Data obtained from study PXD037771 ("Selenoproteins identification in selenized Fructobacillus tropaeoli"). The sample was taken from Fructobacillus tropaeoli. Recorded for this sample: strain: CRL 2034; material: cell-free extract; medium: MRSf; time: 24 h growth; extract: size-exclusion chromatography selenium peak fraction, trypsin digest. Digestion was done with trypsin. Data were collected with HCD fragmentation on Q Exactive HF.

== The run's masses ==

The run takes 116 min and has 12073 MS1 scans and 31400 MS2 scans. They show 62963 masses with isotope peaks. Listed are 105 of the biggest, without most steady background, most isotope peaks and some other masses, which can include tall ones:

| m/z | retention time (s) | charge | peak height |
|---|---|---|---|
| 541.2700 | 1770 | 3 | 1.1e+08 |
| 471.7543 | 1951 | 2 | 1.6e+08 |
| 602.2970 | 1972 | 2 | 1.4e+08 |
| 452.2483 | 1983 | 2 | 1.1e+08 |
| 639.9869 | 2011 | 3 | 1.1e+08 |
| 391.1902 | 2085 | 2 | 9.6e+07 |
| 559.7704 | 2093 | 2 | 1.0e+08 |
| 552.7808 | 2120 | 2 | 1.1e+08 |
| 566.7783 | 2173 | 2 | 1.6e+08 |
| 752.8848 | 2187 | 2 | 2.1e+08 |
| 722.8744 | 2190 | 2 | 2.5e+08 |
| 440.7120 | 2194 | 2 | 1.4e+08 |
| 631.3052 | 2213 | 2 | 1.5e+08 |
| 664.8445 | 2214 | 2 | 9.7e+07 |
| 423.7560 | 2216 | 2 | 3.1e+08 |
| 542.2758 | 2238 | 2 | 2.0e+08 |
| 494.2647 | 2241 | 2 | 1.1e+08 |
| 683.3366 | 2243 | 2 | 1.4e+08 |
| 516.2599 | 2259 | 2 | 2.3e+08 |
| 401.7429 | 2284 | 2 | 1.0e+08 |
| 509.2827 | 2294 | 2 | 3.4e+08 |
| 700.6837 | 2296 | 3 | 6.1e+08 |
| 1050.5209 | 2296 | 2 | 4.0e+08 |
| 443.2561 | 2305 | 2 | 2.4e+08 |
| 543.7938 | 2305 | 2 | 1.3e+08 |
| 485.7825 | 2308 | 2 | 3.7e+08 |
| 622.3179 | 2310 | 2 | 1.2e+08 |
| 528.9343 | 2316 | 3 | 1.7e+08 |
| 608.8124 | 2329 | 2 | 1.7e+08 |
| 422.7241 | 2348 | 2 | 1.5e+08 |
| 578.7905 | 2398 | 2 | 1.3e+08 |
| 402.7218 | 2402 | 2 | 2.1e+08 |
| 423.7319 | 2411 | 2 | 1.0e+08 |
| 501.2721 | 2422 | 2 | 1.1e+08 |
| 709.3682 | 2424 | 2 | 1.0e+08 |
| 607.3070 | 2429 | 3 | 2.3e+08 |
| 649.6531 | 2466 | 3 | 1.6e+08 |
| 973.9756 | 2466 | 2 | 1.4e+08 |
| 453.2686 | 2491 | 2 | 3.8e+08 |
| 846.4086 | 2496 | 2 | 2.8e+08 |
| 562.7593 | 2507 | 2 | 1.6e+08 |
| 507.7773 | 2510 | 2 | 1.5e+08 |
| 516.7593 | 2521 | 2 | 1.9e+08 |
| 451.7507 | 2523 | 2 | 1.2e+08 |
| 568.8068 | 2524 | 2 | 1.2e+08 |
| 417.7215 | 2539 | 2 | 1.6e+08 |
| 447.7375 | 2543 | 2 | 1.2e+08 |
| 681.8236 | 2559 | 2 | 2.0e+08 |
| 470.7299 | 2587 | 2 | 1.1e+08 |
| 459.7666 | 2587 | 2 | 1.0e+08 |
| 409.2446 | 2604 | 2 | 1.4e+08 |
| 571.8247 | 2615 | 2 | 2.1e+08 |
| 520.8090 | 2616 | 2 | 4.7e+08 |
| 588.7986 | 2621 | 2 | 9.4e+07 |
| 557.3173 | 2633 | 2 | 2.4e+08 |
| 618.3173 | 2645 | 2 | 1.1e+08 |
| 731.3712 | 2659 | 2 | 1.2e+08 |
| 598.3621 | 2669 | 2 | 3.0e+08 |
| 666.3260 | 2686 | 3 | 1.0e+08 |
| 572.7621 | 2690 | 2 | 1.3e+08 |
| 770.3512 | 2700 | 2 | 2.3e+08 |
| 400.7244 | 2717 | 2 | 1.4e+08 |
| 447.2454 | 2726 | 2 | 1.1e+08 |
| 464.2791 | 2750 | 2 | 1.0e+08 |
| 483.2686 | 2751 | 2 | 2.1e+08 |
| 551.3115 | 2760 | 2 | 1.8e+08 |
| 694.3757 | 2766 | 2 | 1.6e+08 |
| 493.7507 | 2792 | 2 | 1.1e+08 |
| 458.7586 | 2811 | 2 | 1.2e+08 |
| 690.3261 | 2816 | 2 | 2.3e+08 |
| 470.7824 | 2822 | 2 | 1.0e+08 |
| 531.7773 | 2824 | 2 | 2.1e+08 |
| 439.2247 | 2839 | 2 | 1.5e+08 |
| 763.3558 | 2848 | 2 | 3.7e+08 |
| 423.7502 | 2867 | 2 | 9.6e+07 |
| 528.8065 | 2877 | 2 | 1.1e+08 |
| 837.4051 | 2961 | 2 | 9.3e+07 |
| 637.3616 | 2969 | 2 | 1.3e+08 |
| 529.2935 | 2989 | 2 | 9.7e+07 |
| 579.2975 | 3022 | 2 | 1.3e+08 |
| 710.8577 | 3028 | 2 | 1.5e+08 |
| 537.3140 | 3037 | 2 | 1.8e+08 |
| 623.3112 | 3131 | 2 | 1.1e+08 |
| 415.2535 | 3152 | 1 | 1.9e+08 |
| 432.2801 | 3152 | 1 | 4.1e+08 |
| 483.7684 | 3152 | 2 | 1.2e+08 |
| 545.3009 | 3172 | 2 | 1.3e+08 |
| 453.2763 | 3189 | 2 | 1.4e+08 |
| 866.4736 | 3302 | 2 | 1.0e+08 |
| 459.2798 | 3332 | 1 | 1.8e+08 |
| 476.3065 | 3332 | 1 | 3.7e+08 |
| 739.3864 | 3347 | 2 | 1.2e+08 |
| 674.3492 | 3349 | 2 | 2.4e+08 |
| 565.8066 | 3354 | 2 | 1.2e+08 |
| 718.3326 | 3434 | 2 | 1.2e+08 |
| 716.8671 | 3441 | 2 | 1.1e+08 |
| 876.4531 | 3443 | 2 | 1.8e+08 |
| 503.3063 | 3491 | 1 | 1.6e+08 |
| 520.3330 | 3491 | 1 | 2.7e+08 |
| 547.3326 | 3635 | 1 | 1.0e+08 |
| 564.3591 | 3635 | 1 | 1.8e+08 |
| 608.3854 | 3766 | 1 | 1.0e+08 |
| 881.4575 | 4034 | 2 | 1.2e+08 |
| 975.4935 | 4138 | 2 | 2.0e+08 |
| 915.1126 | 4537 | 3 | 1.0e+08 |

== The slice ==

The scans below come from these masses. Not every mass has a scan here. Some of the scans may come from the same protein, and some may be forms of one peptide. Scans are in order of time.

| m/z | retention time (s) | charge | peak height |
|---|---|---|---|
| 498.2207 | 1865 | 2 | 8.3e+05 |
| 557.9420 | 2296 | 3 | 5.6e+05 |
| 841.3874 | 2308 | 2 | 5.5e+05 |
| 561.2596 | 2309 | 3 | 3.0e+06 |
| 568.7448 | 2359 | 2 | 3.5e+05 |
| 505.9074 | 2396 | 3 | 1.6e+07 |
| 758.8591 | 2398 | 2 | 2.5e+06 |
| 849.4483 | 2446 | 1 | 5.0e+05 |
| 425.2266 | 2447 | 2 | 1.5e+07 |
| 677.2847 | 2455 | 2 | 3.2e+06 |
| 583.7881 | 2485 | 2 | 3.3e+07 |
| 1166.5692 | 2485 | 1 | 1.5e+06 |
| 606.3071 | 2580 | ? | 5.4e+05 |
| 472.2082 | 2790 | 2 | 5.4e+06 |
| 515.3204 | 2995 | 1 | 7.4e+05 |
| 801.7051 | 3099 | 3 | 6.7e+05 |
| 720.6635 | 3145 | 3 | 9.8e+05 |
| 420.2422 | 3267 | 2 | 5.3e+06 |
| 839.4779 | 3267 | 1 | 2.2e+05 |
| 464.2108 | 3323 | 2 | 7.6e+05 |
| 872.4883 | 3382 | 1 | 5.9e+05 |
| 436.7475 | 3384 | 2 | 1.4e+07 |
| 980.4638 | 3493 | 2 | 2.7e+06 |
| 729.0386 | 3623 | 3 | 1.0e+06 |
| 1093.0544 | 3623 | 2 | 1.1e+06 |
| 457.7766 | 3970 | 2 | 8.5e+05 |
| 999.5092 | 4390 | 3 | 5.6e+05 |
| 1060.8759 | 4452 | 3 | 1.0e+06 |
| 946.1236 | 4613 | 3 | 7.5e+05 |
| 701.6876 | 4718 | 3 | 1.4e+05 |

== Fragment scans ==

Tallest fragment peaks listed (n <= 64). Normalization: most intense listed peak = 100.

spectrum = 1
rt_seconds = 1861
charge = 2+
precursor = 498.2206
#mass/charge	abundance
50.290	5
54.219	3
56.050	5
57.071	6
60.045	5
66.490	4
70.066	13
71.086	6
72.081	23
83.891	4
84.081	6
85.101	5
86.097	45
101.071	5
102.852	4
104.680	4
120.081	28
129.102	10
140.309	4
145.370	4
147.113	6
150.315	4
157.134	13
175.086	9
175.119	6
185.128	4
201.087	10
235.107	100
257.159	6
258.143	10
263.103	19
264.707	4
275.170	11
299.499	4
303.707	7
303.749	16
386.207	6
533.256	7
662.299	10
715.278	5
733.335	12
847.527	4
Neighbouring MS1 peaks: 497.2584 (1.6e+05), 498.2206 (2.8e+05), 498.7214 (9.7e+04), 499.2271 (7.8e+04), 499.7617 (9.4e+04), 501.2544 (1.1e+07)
What each peak is: 147.11 = y1 +K; 275.17 = y2 +Q; 533.26 = y4 +EE; 662.30 = y5 +E; 733.34 = y6 +A; 263.10 = b2 +DF; 129.10 = y1-H2O; 257.16 = y2-H2O; 258.14 = y2-NH3; 386.21 = y3-H2O; 235.11 = a2; 201.09 = int. AE; 84.08 = imm K-NH3; 101.07 = imm Q; 120.08 = imm F
Rank 1: DFAEEEQK 99%
From: ABC transporter ATP-binding protein (FTRO_0020810, A0A3F3GZG7)

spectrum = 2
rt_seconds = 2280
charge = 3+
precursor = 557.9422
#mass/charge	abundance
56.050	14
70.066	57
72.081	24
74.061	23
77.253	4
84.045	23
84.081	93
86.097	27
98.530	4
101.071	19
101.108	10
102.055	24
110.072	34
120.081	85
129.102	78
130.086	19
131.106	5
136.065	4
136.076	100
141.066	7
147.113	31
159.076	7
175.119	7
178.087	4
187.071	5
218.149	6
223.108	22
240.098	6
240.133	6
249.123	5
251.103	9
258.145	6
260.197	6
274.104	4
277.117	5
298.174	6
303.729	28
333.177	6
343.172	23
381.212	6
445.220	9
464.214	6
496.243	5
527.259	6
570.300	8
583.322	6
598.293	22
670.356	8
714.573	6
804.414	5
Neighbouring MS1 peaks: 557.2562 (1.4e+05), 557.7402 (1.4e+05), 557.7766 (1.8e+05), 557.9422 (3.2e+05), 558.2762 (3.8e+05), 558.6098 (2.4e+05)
What each peak is: 147.11 = y1 +K; 74.06 = y1^2+; 260.20 = y2 +L; 583.32 = y5 +DAH; 670.36 = y6 +S; 343.17 = b3 +RAD; 527.26 = b5 +PS; 598.29 = b6 +A; 129.10 = y1-H2O; 130.09 = y1-NH3; 570.30 = a6; 274.10 = int. SDA; 70.07 = imm P; 84.05 = imm E-H2O; 84.08 = imm K-NH3; 86.10 = imm L/I; 101.07 = imm Q; 101.11 = imm K; 102.06 = imm E; 110.07 = imm H; 120.08 = imm F
Rank 1: RADPSAFEQSDAHLK 99%
From: Amino acid:H+ symporter family (PotE) (R53137_KAKDMLNK_01269, A0ABN9YW88)

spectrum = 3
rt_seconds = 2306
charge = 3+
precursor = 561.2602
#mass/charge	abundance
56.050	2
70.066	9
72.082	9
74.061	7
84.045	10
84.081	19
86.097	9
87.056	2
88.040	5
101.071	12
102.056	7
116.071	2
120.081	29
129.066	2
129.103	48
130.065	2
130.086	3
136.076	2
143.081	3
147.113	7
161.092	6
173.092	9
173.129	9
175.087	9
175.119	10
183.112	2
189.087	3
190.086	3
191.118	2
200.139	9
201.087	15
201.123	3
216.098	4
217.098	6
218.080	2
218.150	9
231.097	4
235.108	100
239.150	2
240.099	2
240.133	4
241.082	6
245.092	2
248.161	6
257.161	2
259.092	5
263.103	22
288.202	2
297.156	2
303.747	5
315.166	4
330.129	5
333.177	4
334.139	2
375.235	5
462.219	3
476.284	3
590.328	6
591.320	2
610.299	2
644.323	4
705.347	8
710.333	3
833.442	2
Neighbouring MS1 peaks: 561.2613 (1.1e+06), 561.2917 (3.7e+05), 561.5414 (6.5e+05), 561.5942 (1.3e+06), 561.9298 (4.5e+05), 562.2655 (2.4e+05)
What each peak is: 175.12 = y1 +R; 288.20 = y2 +L; 375.24 = y3 +S; 476.28 = y4 +T; 590.33 = y5 +N; 705.35 = y6 +D; 833.44 = y7 +K; 610.30 = y10^2+ +EEQ; 710.33 = y12^2+ +AE; 263.10 = b2 +DF; 334.14 = b3 +A; 245.09 = b2-H2O; 88.04 = a1; 235.11 = a2; 161.09 = int. TS-CO; 173.09 = int. AE-CO; 173.13 = int. SL-CO; 183.11 = int. SL-H2O; 189.09 = int. TS; 201.09 = int. AE; 201.12 = int. SL; 216.10 = int. NT; 231.10 = int. EE-CO; 241.08 = int. EE-H2O; 257.16 = int. QK; 259.09 = int. EE; 330.13 = int. AEE; 74.06 = imm T; 84.05 = imm E-H2O; 84.08 = imm K-NH3; 86.10 = imm L/I; 87.06 = imm N; 101.07 = imm Q; 102.06 = imm E; 120.08 = imm F
Rank 1: DFAEEEQKDNTSLR 99%
From: ABC transporter ATP-binding protein (FTRO_0020810, A0A3F3GZG7)

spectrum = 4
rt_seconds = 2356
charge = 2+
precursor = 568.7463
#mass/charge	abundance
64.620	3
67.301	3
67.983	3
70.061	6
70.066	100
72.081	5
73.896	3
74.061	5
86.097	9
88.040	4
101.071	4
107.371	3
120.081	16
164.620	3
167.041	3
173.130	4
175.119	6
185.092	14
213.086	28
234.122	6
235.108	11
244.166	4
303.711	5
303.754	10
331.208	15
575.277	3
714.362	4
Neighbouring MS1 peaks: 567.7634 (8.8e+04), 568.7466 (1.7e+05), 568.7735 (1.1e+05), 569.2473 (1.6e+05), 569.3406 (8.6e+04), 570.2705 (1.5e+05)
What each peak is: 175.12 = y1 +R; 331.21 = y3 +GV; 575.28 = y5 +ED; 213.09 = b2 +PD; 185.09 = a2; 235.11 = int. FS; 70.07 = imm P; 72.08 = imm V; 88.04 = imm D; 120.08 = imm F
Rank 1: PDFSDEDGVR 50%
From: ABC transporter ATP-binding protein (FTRO_0020810, A0A3F3GZG7), if the peptide is right

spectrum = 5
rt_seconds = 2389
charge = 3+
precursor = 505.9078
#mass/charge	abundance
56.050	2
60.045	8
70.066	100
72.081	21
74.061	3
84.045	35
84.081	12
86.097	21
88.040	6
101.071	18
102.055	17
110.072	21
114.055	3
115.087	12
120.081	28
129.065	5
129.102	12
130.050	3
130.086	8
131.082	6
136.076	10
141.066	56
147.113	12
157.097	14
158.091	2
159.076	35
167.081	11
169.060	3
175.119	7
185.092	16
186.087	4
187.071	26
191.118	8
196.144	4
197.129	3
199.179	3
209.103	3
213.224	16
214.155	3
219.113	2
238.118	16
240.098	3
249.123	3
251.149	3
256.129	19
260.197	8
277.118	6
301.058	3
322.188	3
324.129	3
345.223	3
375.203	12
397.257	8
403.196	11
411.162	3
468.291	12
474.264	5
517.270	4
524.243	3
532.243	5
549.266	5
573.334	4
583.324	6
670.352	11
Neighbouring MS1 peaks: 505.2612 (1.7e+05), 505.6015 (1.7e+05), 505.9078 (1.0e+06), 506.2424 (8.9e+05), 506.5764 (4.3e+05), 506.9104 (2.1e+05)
Compared with scan 2, this peptide measures about 156.10 Da lighter. The peaks in common include scan 2's y1, y1^2+, y2, y5 and y6. Shifted by that mass: scan 2's b3 to 187.07 (b2 here).
What each peak is: 147.11 = y1 +K; 74.06 = y1^2+; 260.20 = y2 +L; 397.26 = y3 +H; 468.29 = y4 +A; 583.32 = y5 +D; 670.35 = y6 +S; 187.07 = b2 +AD; 129.10 = y1-H2O; 130.09 = y1-NH3; 169.06 = b2-H2O; 159.08 = a2; 256.13 = a3; 157.10 = int. PS-CO; 167.08 = int. PS-H2O; 185.09 = int. PS; 191.12 = int. AF-CO; 209.10 = int. AH; 219.11 = int. AF; 249.12 = int. FE-CO; 251.15 = int. HL; 277.12 = int. FE; 322.19 = int. AHL; 324.13 = int. DAH; 403.20 = int. PSAF; 411.16 = int. SDAH; 532.24 = int. PSAFE; 60.05 = imm S; 70.07 = imm P; 84.05 = imm E-H2O; 84.08 = imm K-NH3; 86.10 = imm L/I; 88.04 = imm D; 101.07 = imm Q; 102.06 = imm E; 110.07 = imm H; 120.08 = imm F
Rank 1: ADPSAFEQSDAHLK 99%
From: Amino acid:H+ symporter family (PotE) (R53137_KAKDMLNK_01269, A0ABN9YW88)

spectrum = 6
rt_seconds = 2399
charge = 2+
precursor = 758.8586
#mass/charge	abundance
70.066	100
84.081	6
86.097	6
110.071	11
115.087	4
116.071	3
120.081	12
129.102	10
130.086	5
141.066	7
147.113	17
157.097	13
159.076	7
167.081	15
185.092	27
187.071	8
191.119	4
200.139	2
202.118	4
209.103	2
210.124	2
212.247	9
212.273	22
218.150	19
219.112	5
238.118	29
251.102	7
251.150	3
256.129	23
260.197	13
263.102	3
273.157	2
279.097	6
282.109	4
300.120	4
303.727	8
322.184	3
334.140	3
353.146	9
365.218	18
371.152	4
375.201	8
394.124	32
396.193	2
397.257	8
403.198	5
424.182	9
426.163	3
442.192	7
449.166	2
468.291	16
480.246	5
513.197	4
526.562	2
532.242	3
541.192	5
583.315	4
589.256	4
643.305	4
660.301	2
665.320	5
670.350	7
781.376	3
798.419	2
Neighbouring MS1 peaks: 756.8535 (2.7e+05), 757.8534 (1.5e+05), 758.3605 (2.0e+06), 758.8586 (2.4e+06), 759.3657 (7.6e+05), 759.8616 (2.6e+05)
What each peak is: 147.11 = y1 +K; 260.20 = y2 +L; 397.26 = y3 +H; 468.29 = y4 +A; 583.32 = y5 +D; 670.35 = y6 +S; 798.42 = y7 +Q; 665.32 = y12^2+; 187.07 = b2 +AD; 371.15 = b4 +PS; 442.19 = b5 +A; 589.26 = b6 +F; 129.10 = y1-H2O; 130.09 = y1-NH3; 781.38 = y7-NH3; 353.15 = b4-H2O; 424.18 = b5-H2O; 159.08 = a2; 256.13 = a3; 157.10 = int. PS-CO; 167.08 = int. PS-H2O; 185.09 = int. PS; 191.12 = int. AF-CO; 209.10 = int. AH; 219.11 = int. AF; 251.15 = int. HL; 282.11 = int. DPS-H2O; 300.12 = int. DPS; 322.18 = int. AHL; 403.20 = int. PSAF; 532.24 = int. PSAFE; 660.30 = int. PSAFEQ; 70.07 = imm P; 84.08 = imm K-NH3; 86.10 = imm L/I; 110.07 = imm H; 120.08 = imm F
Rank 1: ADPSAFEQSDAHLK isolated at M+1 99%
From: Amino acid:H+ symporter family (PotE) (R53137_KAKDMLNK_01269, A0ABN9YW88)

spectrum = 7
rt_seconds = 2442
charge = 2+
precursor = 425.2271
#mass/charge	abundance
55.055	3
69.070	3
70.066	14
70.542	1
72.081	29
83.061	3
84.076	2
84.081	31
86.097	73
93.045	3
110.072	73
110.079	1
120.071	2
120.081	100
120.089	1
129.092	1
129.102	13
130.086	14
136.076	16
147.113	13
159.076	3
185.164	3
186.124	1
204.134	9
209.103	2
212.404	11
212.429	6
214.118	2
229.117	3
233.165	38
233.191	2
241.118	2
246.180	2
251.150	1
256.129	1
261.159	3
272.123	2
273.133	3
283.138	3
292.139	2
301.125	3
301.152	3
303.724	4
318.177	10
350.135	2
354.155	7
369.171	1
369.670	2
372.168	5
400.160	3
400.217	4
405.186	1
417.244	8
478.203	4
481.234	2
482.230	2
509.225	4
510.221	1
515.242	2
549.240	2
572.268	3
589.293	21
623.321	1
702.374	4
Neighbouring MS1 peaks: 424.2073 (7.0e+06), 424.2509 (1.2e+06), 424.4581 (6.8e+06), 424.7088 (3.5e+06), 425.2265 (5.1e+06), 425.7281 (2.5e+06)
What each peak is: 147.11 = y1 +K; 204.13 = y2 +G; 417.24 = y4 +VN; 589.29 = y6 +GD; 702.37 = y7 +L; 261.16 = b2 +FL; 318.18 = b3 +G; 129.10 = y1-H2O; 130.09 = y1-NH3; 186.12 = y2-H2O; 301.15 = y3-NH3; 400.22 = y4-NH3; 515.24 = y5-NH3; 572.27 = y6-NH3; 233.17 = a2; 214.12 = int. VN; 272.12 = int. GDV; 72.08 = imm V; 84.08 = imm K-NH3; 86.10 = imm L/I; 120.08 = imm F
Rank 1: FLGDVNGK 99%
From: Amino acid:H+ symporter family (PotE) (R53137_KAKDMLNK_01269, A0ABN9YW88)

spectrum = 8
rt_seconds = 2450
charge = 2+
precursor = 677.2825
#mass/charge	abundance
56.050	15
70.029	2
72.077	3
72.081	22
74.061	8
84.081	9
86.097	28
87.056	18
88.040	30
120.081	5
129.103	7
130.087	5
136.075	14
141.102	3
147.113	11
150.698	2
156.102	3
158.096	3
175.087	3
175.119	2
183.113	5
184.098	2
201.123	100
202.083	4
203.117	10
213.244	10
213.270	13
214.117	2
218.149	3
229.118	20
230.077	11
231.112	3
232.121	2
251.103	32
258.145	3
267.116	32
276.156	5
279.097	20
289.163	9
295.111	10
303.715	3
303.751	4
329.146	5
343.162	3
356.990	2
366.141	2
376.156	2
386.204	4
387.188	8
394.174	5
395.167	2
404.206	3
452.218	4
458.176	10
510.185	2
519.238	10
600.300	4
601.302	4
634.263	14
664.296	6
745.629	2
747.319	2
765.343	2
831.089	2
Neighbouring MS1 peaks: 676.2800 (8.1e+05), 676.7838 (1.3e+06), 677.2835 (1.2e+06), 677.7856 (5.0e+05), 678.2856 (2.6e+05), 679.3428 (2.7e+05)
What each peak is: 147.11 = y1 +K; 276.16 = y2 +E; 404.21 = y3 +Q; 519.24 = y4 +D; 634.26 = y5 +D; 229.12 = b2 +DL; 343.16 = b3 +N; 129.10 = y1-H2O; 130.09 = y1-NH3; 258.15 = y2-H2O; 386.20 = y3-H2O; 387.19 = y3-NH3; 88.04 = a1; 201.12 = a2; 202.08 = int. ND-CO; 230.08 = int. ND; 84.08 = imm K-NH3; 86.10 = imm L/I; 87.06 = imm N; 120.08 = imm F
Rank 1: DLNDNFDDQEK isolated at M+1 95%
From: ABC transporter ATP-binding protein (FTRO_0020810, A0A3F3GZG7)

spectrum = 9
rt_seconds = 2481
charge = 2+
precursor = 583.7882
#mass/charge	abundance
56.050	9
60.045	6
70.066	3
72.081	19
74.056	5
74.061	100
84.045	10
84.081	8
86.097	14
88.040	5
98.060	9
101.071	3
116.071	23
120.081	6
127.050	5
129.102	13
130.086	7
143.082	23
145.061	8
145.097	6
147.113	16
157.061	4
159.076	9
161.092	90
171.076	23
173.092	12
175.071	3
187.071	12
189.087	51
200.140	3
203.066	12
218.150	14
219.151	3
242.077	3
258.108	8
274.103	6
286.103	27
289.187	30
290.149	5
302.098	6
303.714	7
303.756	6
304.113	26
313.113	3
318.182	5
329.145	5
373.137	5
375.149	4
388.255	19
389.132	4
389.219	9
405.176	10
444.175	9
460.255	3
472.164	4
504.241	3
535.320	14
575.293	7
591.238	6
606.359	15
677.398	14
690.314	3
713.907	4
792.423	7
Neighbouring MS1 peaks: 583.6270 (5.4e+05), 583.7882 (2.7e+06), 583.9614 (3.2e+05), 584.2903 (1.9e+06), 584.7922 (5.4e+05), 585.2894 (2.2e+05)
What each peak is: 147.11 = y1 +K; 792.42 = y7; 203.07 = b2 +DS; 304.11 = b3 +T; 375.15 = b4 +A; 129.10 = y1-H2O; 130.09 = y1-NH3; 286.10 = b3-H2O; 88.04 = a1; 175.07 = a2; 60.05 = imm S; 74.06 = imm T; 84.05 = imm Q-NH3; 84.08 = imm K-NH3; 86.10 = imm L/I; 101.07 = imm Q; 120.08 = imm F
Rank 1: DSTAALQADFK 90%
From: TraC-F-type conjugal transfer protein (FTRO_0090260, A0A3F3H1D8)

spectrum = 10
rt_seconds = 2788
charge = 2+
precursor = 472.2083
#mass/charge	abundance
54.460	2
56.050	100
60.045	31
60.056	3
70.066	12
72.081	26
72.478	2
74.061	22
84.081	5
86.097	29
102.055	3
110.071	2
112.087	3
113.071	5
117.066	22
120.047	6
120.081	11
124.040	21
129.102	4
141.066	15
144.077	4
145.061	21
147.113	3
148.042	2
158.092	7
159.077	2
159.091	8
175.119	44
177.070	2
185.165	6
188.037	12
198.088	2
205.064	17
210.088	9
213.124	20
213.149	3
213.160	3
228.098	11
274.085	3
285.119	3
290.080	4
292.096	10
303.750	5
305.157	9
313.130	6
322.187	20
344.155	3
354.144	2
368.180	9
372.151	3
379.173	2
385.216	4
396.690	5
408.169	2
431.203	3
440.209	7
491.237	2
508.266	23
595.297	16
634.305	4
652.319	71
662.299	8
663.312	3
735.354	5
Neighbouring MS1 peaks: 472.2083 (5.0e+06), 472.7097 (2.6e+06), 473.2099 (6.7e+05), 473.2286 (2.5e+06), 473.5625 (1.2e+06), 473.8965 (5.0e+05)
What each peak is: 175.12 = y1 +R; 322.19 = y2 +F; 508.27 = y3 +W; 595.30 = y4 +S; 652.32 = y5 +G; 145.06 = b2 +SG; 292.10 = b3 +M[+15.9949]; 158.09 = y1-NH3; 305.16 = y2-NH3; 491.24 = y3-NH3; 634.31 = y5-H2O; 735.35 = y6-CH4SO; 228.10 = b3-CH4SO; 274.09 = b3-H2O; 285.12 = b4-CH4SO; 372.15 = b5-CH4SO; 60.05 = a1; 117.07 = a2; 440.21 = parent-CH4SO^2+; 177.07 = int. GM[+15.9949]-CO; 205.06 = int. GM[+15.9949]; 112.09 = imm R-NH3; 120.08 = imm F; 159.09 = imm W
Rank 1: SGM[+15.9949]GSWFR 99%
From: Amino acid:H+ symporter family (PotE) (R53137_KAKDMLNK_01269, A0ABN9YW88)

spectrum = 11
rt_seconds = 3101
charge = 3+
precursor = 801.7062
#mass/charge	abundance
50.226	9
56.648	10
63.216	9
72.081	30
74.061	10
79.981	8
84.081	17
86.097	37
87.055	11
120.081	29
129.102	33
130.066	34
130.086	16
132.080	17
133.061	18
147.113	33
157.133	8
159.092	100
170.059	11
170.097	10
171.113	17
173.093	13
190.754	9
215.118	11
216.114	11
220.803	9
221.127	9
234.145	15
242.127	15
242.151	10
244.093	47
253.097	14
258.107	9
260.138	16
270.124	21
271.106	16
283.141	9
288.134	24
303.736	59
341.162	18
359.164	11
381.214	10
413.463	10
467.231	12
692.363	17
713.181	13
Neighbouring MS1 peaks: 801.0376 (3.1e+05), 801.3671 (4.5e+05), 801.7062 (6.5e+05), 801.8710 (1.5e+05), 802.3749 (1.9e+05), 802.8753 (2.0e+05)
What each peak is: -
Rank 1: no confident match

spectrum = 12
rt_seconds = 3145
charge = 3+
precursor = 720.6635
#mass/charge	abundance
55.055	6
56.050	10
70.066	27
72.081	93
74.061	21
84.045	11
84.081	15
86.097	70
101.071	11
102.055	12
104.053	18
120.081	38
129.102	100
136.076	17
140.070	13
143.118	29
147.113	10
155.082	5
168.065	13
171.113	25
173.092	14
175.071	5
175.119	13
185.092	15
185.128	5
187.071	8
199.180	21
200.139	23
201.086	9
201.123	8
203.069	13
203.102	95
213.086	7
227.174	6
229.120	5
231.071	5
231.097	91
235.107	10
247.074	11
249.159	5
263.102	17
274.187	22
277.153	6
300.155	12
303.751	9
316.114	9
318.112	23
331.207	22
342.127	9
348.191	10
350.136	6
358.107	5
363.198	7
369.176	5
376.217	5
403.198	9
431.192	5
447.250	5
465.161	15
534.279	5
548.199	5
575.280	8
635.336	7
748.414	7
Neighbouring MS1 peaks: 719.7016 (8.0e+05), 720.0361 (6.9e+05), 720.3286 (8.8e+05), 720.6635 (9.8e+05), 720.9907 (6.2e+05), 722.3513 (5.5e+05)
What each peak is: 175.12 = y1 +R; 274.19 = y2 +V; 331.21 = y3 +G; 575.28 = y5 +ED; 231.10 = b2 +TE; 548.20 = b5 +MDA; 213.09 = b2-H2O; 74.06 = a1; 203.10 = a2; 185.13 = int. AI; 187.07 = int. DA; 200.14 = int. AK; 235.11 = int. YA; 247.07 = int. MD; 249.16 = int. IY-CO; 263.10 = int. DF; 277.15 = int. IY; 300.16 = int. DAI; 318.11 = int. MDA; 348.19 = int. AIY; 350.14 = int. DFS; 431.19 = int. MDAI; 465.16 = int. DFSD; 70.07 = imm P; 72.08 = imm V; 84.05 = imm E-H2O; 84.08 = imm K-NH3; 86.10 = imm L/I; 102.06 = imm E; 104.05 = imm M; 120.08 = imm F; 136.08 = imm Y
Rank 1: TEMDAIYAKPDFSDEDGVR isolated at M+1 35%
From: ABC transporter ATP-binding protein (FTRO_0020810, A0A3F3GZG7), if the peptide is right

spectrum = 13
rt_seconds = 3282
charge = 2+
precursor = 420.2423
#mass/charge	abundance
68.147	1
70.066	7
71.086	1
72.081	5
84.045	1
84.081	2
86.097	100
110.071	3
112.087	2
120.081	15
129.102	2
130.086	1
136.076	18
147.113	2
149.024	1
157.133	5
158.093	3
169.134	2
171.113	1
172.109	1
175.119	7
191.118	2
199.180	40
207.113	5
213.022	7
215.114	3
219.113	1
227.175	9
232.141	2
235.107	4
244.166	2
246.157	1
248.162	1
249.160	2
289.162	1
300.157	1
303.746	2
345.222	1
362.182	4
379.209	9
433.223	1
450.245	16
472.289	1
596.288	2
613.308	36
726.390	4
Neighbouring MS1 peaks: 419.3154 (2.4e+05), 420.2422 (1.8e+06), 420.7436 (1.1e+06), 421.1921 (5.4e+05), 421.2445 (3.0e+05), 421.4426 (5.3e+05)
What each peak is: 175.12 = y1 +R; 232.14 = y2 +G; 379.21 = y3 +F; 450.25 = y4 +A; 613.31 = y5 +Y; 726.39 = y6 +L; 227.18 = b2 +LL; 158.09 = y1-NH3; 215.11 = y2-NH3; 362.18 = y3-NH3; 433.22 = y4-NH3; 596.29 = y5-NH3; 199.18 = a2; 191.12 = int. AF-CO; 207.11 = int. YA-CO; 219.11 = int. AF; 235.11 = int. YA; 86.10 = imm L/I; 112.09 = imm R-NH3; 120.08 = imm F; 136.08 = imm Y
Rank 1: LLYAFGR 99%
From: Amino acid:H+ symporter family (PotE) (R53137_KAKDMLNK_01269, A0ABN9YW88)

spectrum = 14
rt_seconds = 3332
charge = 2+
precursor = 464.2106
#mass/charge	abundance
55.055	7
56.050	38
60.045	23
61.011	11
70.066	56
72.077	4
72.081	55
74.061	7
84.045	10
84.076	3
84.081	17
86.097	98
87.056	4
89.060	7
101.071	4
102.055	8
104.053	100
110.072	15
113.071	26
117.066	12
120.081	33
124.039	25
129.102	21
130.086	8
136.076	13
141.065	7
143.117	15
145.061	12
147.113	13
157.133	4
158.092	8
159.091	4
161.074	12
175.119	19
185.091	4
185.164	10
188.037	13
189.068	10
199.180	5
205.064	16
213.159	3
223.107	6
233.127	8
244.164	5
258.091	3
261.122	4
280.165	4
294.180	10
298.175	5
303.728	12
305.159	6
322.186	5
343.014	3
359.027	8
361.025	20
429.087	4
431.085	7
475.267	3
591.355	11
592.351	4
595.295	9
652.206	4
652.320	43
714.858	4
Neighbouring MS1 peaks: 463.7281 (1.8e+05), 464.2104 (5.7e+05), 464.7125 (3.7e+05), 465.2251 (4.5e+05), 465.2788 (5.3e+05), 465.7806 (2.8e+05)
Against scan 10, the neutral mass is about 16.00 Da lighter. The peaks in common include that scan's b2, y1, y2, y4 and y5.
What each peak is: 175.12 = y1 +R; 322.19 = y2 +F; 595.30 = y4 +SW; 652.32 = y5 +G; 145.06 = b2 +SG; 158.09 = y1-NH3; 305.16 = y2-NH3; 258.09 = b3-H2O; 60.05 = a1; 117.07 = a2; 104.05 = imm M; 120.08 = imm F; 159.09 = imm W
Rank 1: SGMGSWFR 99%
From: Amino acid:H+ symporter family (PotE) (R53137_KAKDMLNK_01269, A0ABN9YW88)

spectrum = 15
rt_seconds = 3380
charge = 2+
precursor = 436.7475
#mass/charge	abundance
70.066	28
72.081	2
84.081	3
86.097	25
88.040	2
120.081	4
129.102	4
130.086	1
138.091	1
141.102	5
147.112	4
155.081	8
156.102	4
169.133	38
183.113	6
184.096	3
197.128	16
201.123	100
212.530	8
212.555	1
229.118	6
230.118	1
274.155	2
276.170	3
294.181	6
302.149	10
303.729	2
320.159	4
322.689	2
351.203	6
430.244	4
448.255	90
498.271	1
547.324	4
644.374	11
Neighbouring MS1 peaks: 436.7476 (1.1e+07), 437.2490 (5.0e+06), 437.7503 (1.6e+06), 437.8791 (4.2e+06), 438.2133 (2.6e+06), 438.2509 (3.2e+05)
What each peak is: 147.11 = y1 +K; 294.18 = y2 +F; 351.20 = y3 +G; 448.26 = y4 +P; 547.32 = y5 +V; 644.37 = y6 +P; 322.69 = y6^2+; 229.12 = b2 +DL; 129.10 = y1-H2O; 130.09 = y1-NH3; 276.17 = y2-H2O; 430.24 = y4-H2O; 88.04 = a1; 201.12 = a2; 155.08 = int. PG; 169.13 = int. PV-CO; 197.13 = int. PV; 302.15 = int. PGF; 498.27 = int. PVPGF; 70.07 = imm P; 72.08 = imm V; 84.08 = imm K-NH3; 86.10 = imm L/I; 120.08 = imm F
Rank 1: DLPVPGFK 99%
From: Amino acid:H+ symporter family (PotE) (R53137_KAKDMLNK_01269, A0ABN9YW88)

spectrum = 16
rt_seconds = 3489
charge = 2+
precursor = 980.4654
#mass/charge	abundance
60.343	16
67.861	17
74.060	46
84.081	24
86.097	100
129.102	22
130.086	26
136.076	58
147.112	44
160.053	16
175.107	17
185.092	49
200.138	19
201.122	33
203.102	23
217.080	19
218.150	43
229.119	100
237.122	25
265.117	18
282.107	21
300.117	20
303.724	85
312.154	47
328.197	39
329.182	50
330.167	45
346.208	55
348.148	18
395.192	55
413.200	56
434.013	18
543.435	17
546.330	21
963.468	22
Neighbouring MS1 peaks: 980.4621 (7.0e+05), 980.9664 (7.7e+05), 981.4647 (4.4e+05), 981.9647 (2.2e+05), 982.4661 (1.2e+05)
What each peak is: 147.11 = y1 +K; 218.15 = y2 +A; 346.21 = y3 +Q; 546.33 = y5 +SI; 229.12 = b2 +LD; 330.17 = b3 +T; 129.10 = y1-H2O; 130.09 = y1-NH3; 200.14 = y2-H2O; 328.20 = y3-H2O; 329.18 = y3-NH3; 312.15 = b3-H2O; 413.20 = b4-H2O; 201.12 = a2; 175.11 = int. TT-CO; 185.09 = int. TT-H2O; 203.10 = int. TT; 217.08 = int. DT; 237.12 = int. TY-CO; 265.12 = int. TY; 74.06 = imm T; 84.08 = imm K-NH3; 86.10 = imm L/I; 136.08 = imm Y
Rank 1: LDTTYDDFINTDSIQAK 90%
From: ABC transporter ATP-binding protein (FTRO_0020810, A0A3F3GZG7)

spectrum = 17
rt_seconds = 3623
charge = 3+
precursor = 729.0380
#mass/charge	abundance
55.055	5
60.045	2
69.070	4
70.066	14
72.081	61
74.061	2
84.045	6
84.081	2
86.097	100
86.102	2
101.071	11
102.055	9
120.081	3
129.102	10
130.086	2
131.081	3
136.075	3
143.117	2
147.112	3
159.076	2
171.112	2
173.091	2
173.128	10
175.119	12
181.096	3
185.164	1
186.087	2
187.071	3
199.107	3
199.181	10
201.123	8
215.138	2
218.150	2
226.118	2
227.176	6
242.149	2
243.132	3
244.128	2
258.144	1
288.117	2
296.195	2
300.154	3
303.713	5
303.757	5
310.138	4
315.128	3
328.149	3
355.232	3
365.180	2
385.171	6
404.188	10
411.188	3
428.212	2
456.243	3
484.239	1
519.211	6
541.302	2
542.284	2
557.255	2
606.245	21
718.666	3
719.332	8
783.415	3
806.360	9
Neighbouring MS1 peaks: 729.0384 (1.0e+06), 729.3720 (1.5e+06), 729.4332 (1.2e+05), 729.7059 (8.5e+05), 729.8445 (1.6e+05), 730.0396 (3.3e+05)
What each peak is: 175.12 = y1 +R; 404.19 = y3 +ND; 519.21 = y4 +D; 606.25 = y5 +S; 719.33 = y6 +I; 806.36 = y7 +S; 227.18 = b2 +LL; 355.23 = b3 +Q; 541.30 = b5 +GE; 783.42 = b7 +LE; 199.18 = a2; 159.08 = int. GE-CO; 171.11 = int. PT-CO; 173.13 = int. IS-CO; 181.10 = int. PT-H2O; 186.09 = int. QG; 187.07 = int. GE; 199.11 = int. PT; 201.12 = int. IS; 215.14 = int. EL-CO; 242.15 = int. LQ; 243.13 = int. EL; 288.12 = int. TEG; 300.15 = int. GEL; 310.14 = int. EPT-H2O; 315.13 = int. QGE; 328.15 = int. EPT; 385.17 = int. PTEG; 428.21 = int. LQGE; 484.24 = int. PTEGV; 60.05 = imm S; 70.07 = imm P; 72.08 = imm V; 74.06 = imm T; 84.05 = imm E-H2O; 86.10 = imm L/I; 101.07 = imm Q; 102.06 = imm E
Rank 1: LLQGELEPTEGVISISDNDR 99%
From: ABC transporter ATP-binding protein (FTRO_0020810, A0A3F3GZG7)

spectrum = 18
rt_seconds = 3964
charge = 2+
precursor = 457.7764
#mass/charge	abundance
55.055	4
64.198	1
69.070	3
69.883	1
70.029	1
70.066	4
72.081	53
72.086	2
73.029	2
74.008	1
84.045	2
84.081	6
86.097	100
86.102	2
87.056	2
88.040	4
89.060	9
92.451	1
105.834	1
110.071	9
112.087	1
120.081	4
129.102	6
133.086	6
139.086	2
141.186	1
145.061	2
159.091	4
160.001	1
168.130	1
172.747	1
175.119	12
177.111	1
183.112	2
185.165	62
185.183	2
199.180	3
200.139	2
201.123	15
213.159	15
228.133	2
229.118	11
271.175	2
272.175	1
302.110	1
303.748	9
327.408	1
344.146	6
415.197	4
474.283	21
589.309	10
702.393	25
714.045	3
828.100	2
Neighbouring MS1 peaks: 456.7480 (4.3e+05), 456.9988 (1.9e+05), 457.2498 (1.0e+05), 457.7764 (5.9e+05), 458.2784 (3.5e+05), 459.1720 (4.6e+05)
What each peak is: 175.12 = y1 +R; 474.28 = y3 +WL; 589.31 = y4 +D; 702.39 = y5 +L; 213.16 = b2 +VI; 271.18 = y2-NH3; 185.17 = a2; 201.12 = int. LD-CO; 229.12 = int. LD; 415.20 = int. LDW; 72.08 = imm V; 86.10 = imm L/I; 88.04 = imm D; 112.09 = imm R-NH3; 159.09 = imm W
Rank 1: VILDWLR 90%
From: ABC transporter ATP-binding protein (FTRO_0020810, A0A3F3GZG7)

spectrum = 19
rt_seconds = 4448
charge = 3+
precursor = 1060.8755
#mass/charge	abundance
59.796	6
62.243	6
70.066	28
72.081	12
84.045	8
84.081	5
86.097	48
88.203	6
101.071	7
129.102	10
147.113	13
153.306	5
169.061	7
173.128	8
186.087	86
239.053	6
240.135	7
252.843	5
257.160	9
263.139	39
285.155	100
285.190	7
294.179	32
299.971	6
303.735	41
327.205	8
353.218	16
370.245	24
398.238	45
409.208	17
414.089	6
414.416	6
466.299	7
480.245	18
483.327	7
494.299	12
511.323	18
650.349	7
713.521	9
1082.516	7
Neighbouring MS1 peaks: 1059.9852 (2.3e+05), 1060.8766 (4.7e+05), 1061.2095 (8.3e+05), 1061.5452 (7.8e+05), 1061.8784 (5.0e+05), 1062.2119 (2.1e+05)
What each peak is: 147.11 = y1 +K; 294.18 = y2 +F; 409.21 = y3 +D; 480.25 = y4 +A; 650.35 = y6 +AV; 186.09 = b2 +AN; 285.16 = b3 +V; 398.24 = b4 +L; 511.32 = b5 +L; 129.10 = y1-H2O; 169.06 = b2-NH3; 494.30 = b5-NH3; 257.16 = a3; 370.25 = a4; 483.33 = a5; 327.21 = int. NVL; 70.07 = imm P; 72.08 = imm V; 84.05 = imm E-H2O; 84.08 = imm K-NH3; 86.10 = imm L/I; 101.07 = imm Q
Rank 1: ANVLLLDDPTNHLDLESIQSLNDAVADFK 90%
From: ABC transporter ATP-binding protein (FTRO_0020810, A0A3F3GZG7)

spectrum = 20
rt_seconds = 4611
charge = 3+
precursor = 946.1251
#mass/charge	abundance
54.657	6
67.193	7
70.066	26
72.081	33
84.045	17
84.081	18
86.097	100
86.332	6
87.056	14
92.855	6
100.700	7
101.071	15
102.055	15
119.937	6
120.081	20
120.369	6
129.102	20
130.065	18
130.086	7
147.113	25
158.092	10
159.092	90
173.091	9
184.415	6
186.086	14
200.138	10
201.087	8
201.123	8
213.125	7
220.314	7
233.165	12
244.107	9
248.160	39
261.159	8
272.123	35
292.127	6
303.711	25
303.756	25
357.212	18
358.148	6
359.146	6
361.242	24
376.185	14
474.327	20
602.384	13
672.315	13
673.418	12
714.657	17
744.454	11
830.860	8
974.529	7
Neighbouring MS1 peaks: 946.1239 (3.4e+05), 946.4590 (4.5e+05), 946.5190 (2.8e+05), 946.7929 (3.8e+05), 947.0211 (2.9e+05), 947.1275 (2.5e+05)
What each peak is: 147.11 = y1 +K; 248.16 = y2 +T; 361.24 = y3 +L; 474.33 = y4 +L; 602.38 = y5 +Q; 673.42 = y6 +A; 744.45 = y7 +A; 974.53 = y9 +TE; 272.12 = b3 +VGD; 672.32 = b7; 130.09 = y1-NH3; 129.10 = a2; 158.09 = int. NA-CO; 173.09 = int. AE-CO; 186.09 = int. NA; 201.09 = int. AE; 201.12 = int. LS; 244.11 = int. GW; 358.15 = int. GWN; 72.08 = imm V; 84.05 = imm E-H2O; 84.08 = imm K-NH3; 86.10 = imm L/I; 87.06 = imm N; 101.07 = imm Q; 102.06 = imm E; 120.08 = imm F; 159.09 = imm W
Rank 1: VGDLSAEFEELDGWNAETEAAQLLTK 90%
From: ABC transporter ATP-binding protein (FTRO_0020810, A0A3F3GZG7)

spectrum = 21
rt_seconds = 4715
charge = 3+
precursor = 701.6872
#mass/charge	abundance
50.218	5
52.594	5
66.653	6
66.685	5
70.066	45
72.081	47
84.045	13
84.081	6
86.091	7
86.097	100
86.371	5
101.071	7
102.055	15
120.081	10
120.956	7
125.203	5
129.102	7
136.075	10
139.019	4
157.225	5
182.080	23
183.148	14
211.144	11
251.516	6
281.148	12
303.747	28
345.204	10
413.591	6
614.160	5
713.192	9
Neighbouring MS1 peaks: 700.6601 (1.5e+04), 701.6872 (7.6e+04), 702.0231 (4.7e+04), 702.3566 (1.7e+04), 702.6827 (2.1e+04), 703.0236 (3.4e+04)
What each peak is: -
Rank 1: none found

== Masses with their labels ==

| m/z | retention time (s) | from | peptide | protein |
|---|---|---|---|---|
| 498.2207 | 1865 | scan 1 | DFAEEEQK | ABC transporter ATP-binding protein (A0A3F3GZG7) |
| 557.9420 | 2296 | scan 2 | RADPSAFEQSDAHLK | Amino acid:H+ symporter family (PotE) (A0ABN9YW88) |
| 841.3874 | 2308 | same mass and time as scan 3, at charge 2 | DFAEEEQKDNTSLR | ABC transporter ATP-binding protein (A0A3F3GZG7) |
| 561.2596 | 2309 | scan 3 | DFAEEEQKDNTSLR | ABC transporter ATP-binding protein (A0A3F3GZG7) |
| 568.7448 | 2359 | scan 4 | PDFSDEDGVR (only a guess) | ABC transporter ATP-binding protein (A0A3F3GZG7), if the peptide is right |
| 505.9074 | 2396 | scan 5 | ADPSAFEQSDAHLK | Amino acid:H+ symporter family (PotE) (A0ABN9YW88) |
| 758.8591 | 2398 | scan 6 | ADPSAFEQSDAHLK isolated at M+1 | Amino acid:H+ symporter family (PotE) (A0ABN9YW88) |
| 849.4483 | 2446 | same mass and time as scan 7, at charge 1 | FLGDVNGK | Amino acid:H+ symporter family (PotE) (A0ABN9YW88) |
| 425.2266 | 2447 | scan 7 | FLGDVNGK | Amino acid:H+ symporter family (PotE) (A0ABN9YW88) |
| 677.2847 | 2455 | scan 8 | DLNDNFDDQEK isolated at M+1 | ABC transporter ATP-binding protein (A0A3F3GZG7) |
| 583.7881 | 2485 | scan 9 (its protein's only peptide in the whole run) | DSTAALQADFK | TraC-F-type conjugal transfer protein (A0A3F3H1D8) (rests on one peptide) |
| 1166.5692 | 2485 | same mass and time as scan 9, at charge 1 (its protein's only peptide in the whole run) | DSTAALQADFK | TraC-F-type conjugal transfer protein (A0A3F3H1D8) (rests on one peptide) |
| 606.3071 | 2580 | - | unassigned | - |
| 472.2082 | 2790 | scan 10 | SGM[+15.9949]GSWFR | Amino acid:H+ symporter family (PotE) (A0ABN9YW88) |
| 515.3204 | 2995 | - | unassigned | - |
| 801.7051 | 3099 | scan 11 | unassigned | - |
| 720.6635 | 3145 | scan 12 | TEMDAIYAKPDFSDEDGVR isolated at M+1 (only a guess) | ABC transporter ATP-binding protein (A0A3F3GZG7), if the peptide is right |
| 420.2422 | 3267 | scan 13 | LLYAFGR | Amino acid:H+ symporter family (PotE) (A0ABN9YW88) |
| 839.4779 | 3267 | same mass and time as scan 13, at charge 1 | LLYAFGR | Amino acid:H+ symporter family (PotE) (A0ABN9YW88) |
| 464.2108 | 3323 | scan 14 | SGMGSWFR | Amino acid:H+ symporter family (PotE) (A0ABN9YW88) |
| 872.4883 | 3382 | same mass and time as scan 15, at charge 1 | DLPVPGFK | Amino acid:H+ symporter family (PotE) (A0ABN9YW88) |
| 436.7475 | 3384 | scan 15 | DLPVPGFK | Amino acid:H+ symporter family (PotE) (A0ABN9YW88) |
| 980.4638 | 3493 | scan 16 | LDTTYDDFINTDSIQAK | ABC transporter ATP-binding protein (A0A3F3GZG7) |
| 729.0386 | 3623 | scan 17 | LLQGELEPTEGVISISDNDR | ABC transporter ATP-binding protein (A0A3F3GZG7) |
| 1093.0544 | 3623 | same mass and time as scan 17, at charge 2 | LLQGELEPTEGVISISDNDR | ABC transporter ATP-binding protein (A0A3F3GZG7) |
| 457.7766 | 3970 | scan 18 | VILDWLR | ABC transporter ATP-binding protein (A0A3F3GZG7) |
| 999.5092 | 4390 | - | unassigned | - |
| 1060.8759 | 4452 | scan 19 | ANVLLLDDPTNHLDLESIQSLNDAVADFK | ABC transporter ATP-binding protein (A0A3F3GZG7) |
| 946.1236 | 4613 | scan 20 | VGDLSAEFEELDGWNAETEAAQLLTK | ABC transporter ATP-binding protein (A0A3F3GZG7) |
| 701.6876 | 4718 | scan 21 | unassigned | - |

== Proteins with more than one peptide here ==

- Scans 1, 3, 8, 16, 17, 18, 19 and 20: 8 peptides of ABC transporter ATP-binding protein (FTRO_0020810, A0A3F3GZG7). These scans cover residues 46-65, 116-141, 390-421, 459-487 and 519-535 of its 541 residues. Scans 4 and 12 may belong here too.
- Scans 2, 5, 6, 7, 10, 13, 14 and 15: 6 peptides of Amino acid:H+ symporter family (PotE) (R53137_KAKDMLNK_01269, A0ABN9YW88). These scans cover residues 5-27, 340-346, 353-360 and 415-422 of its 475 residues.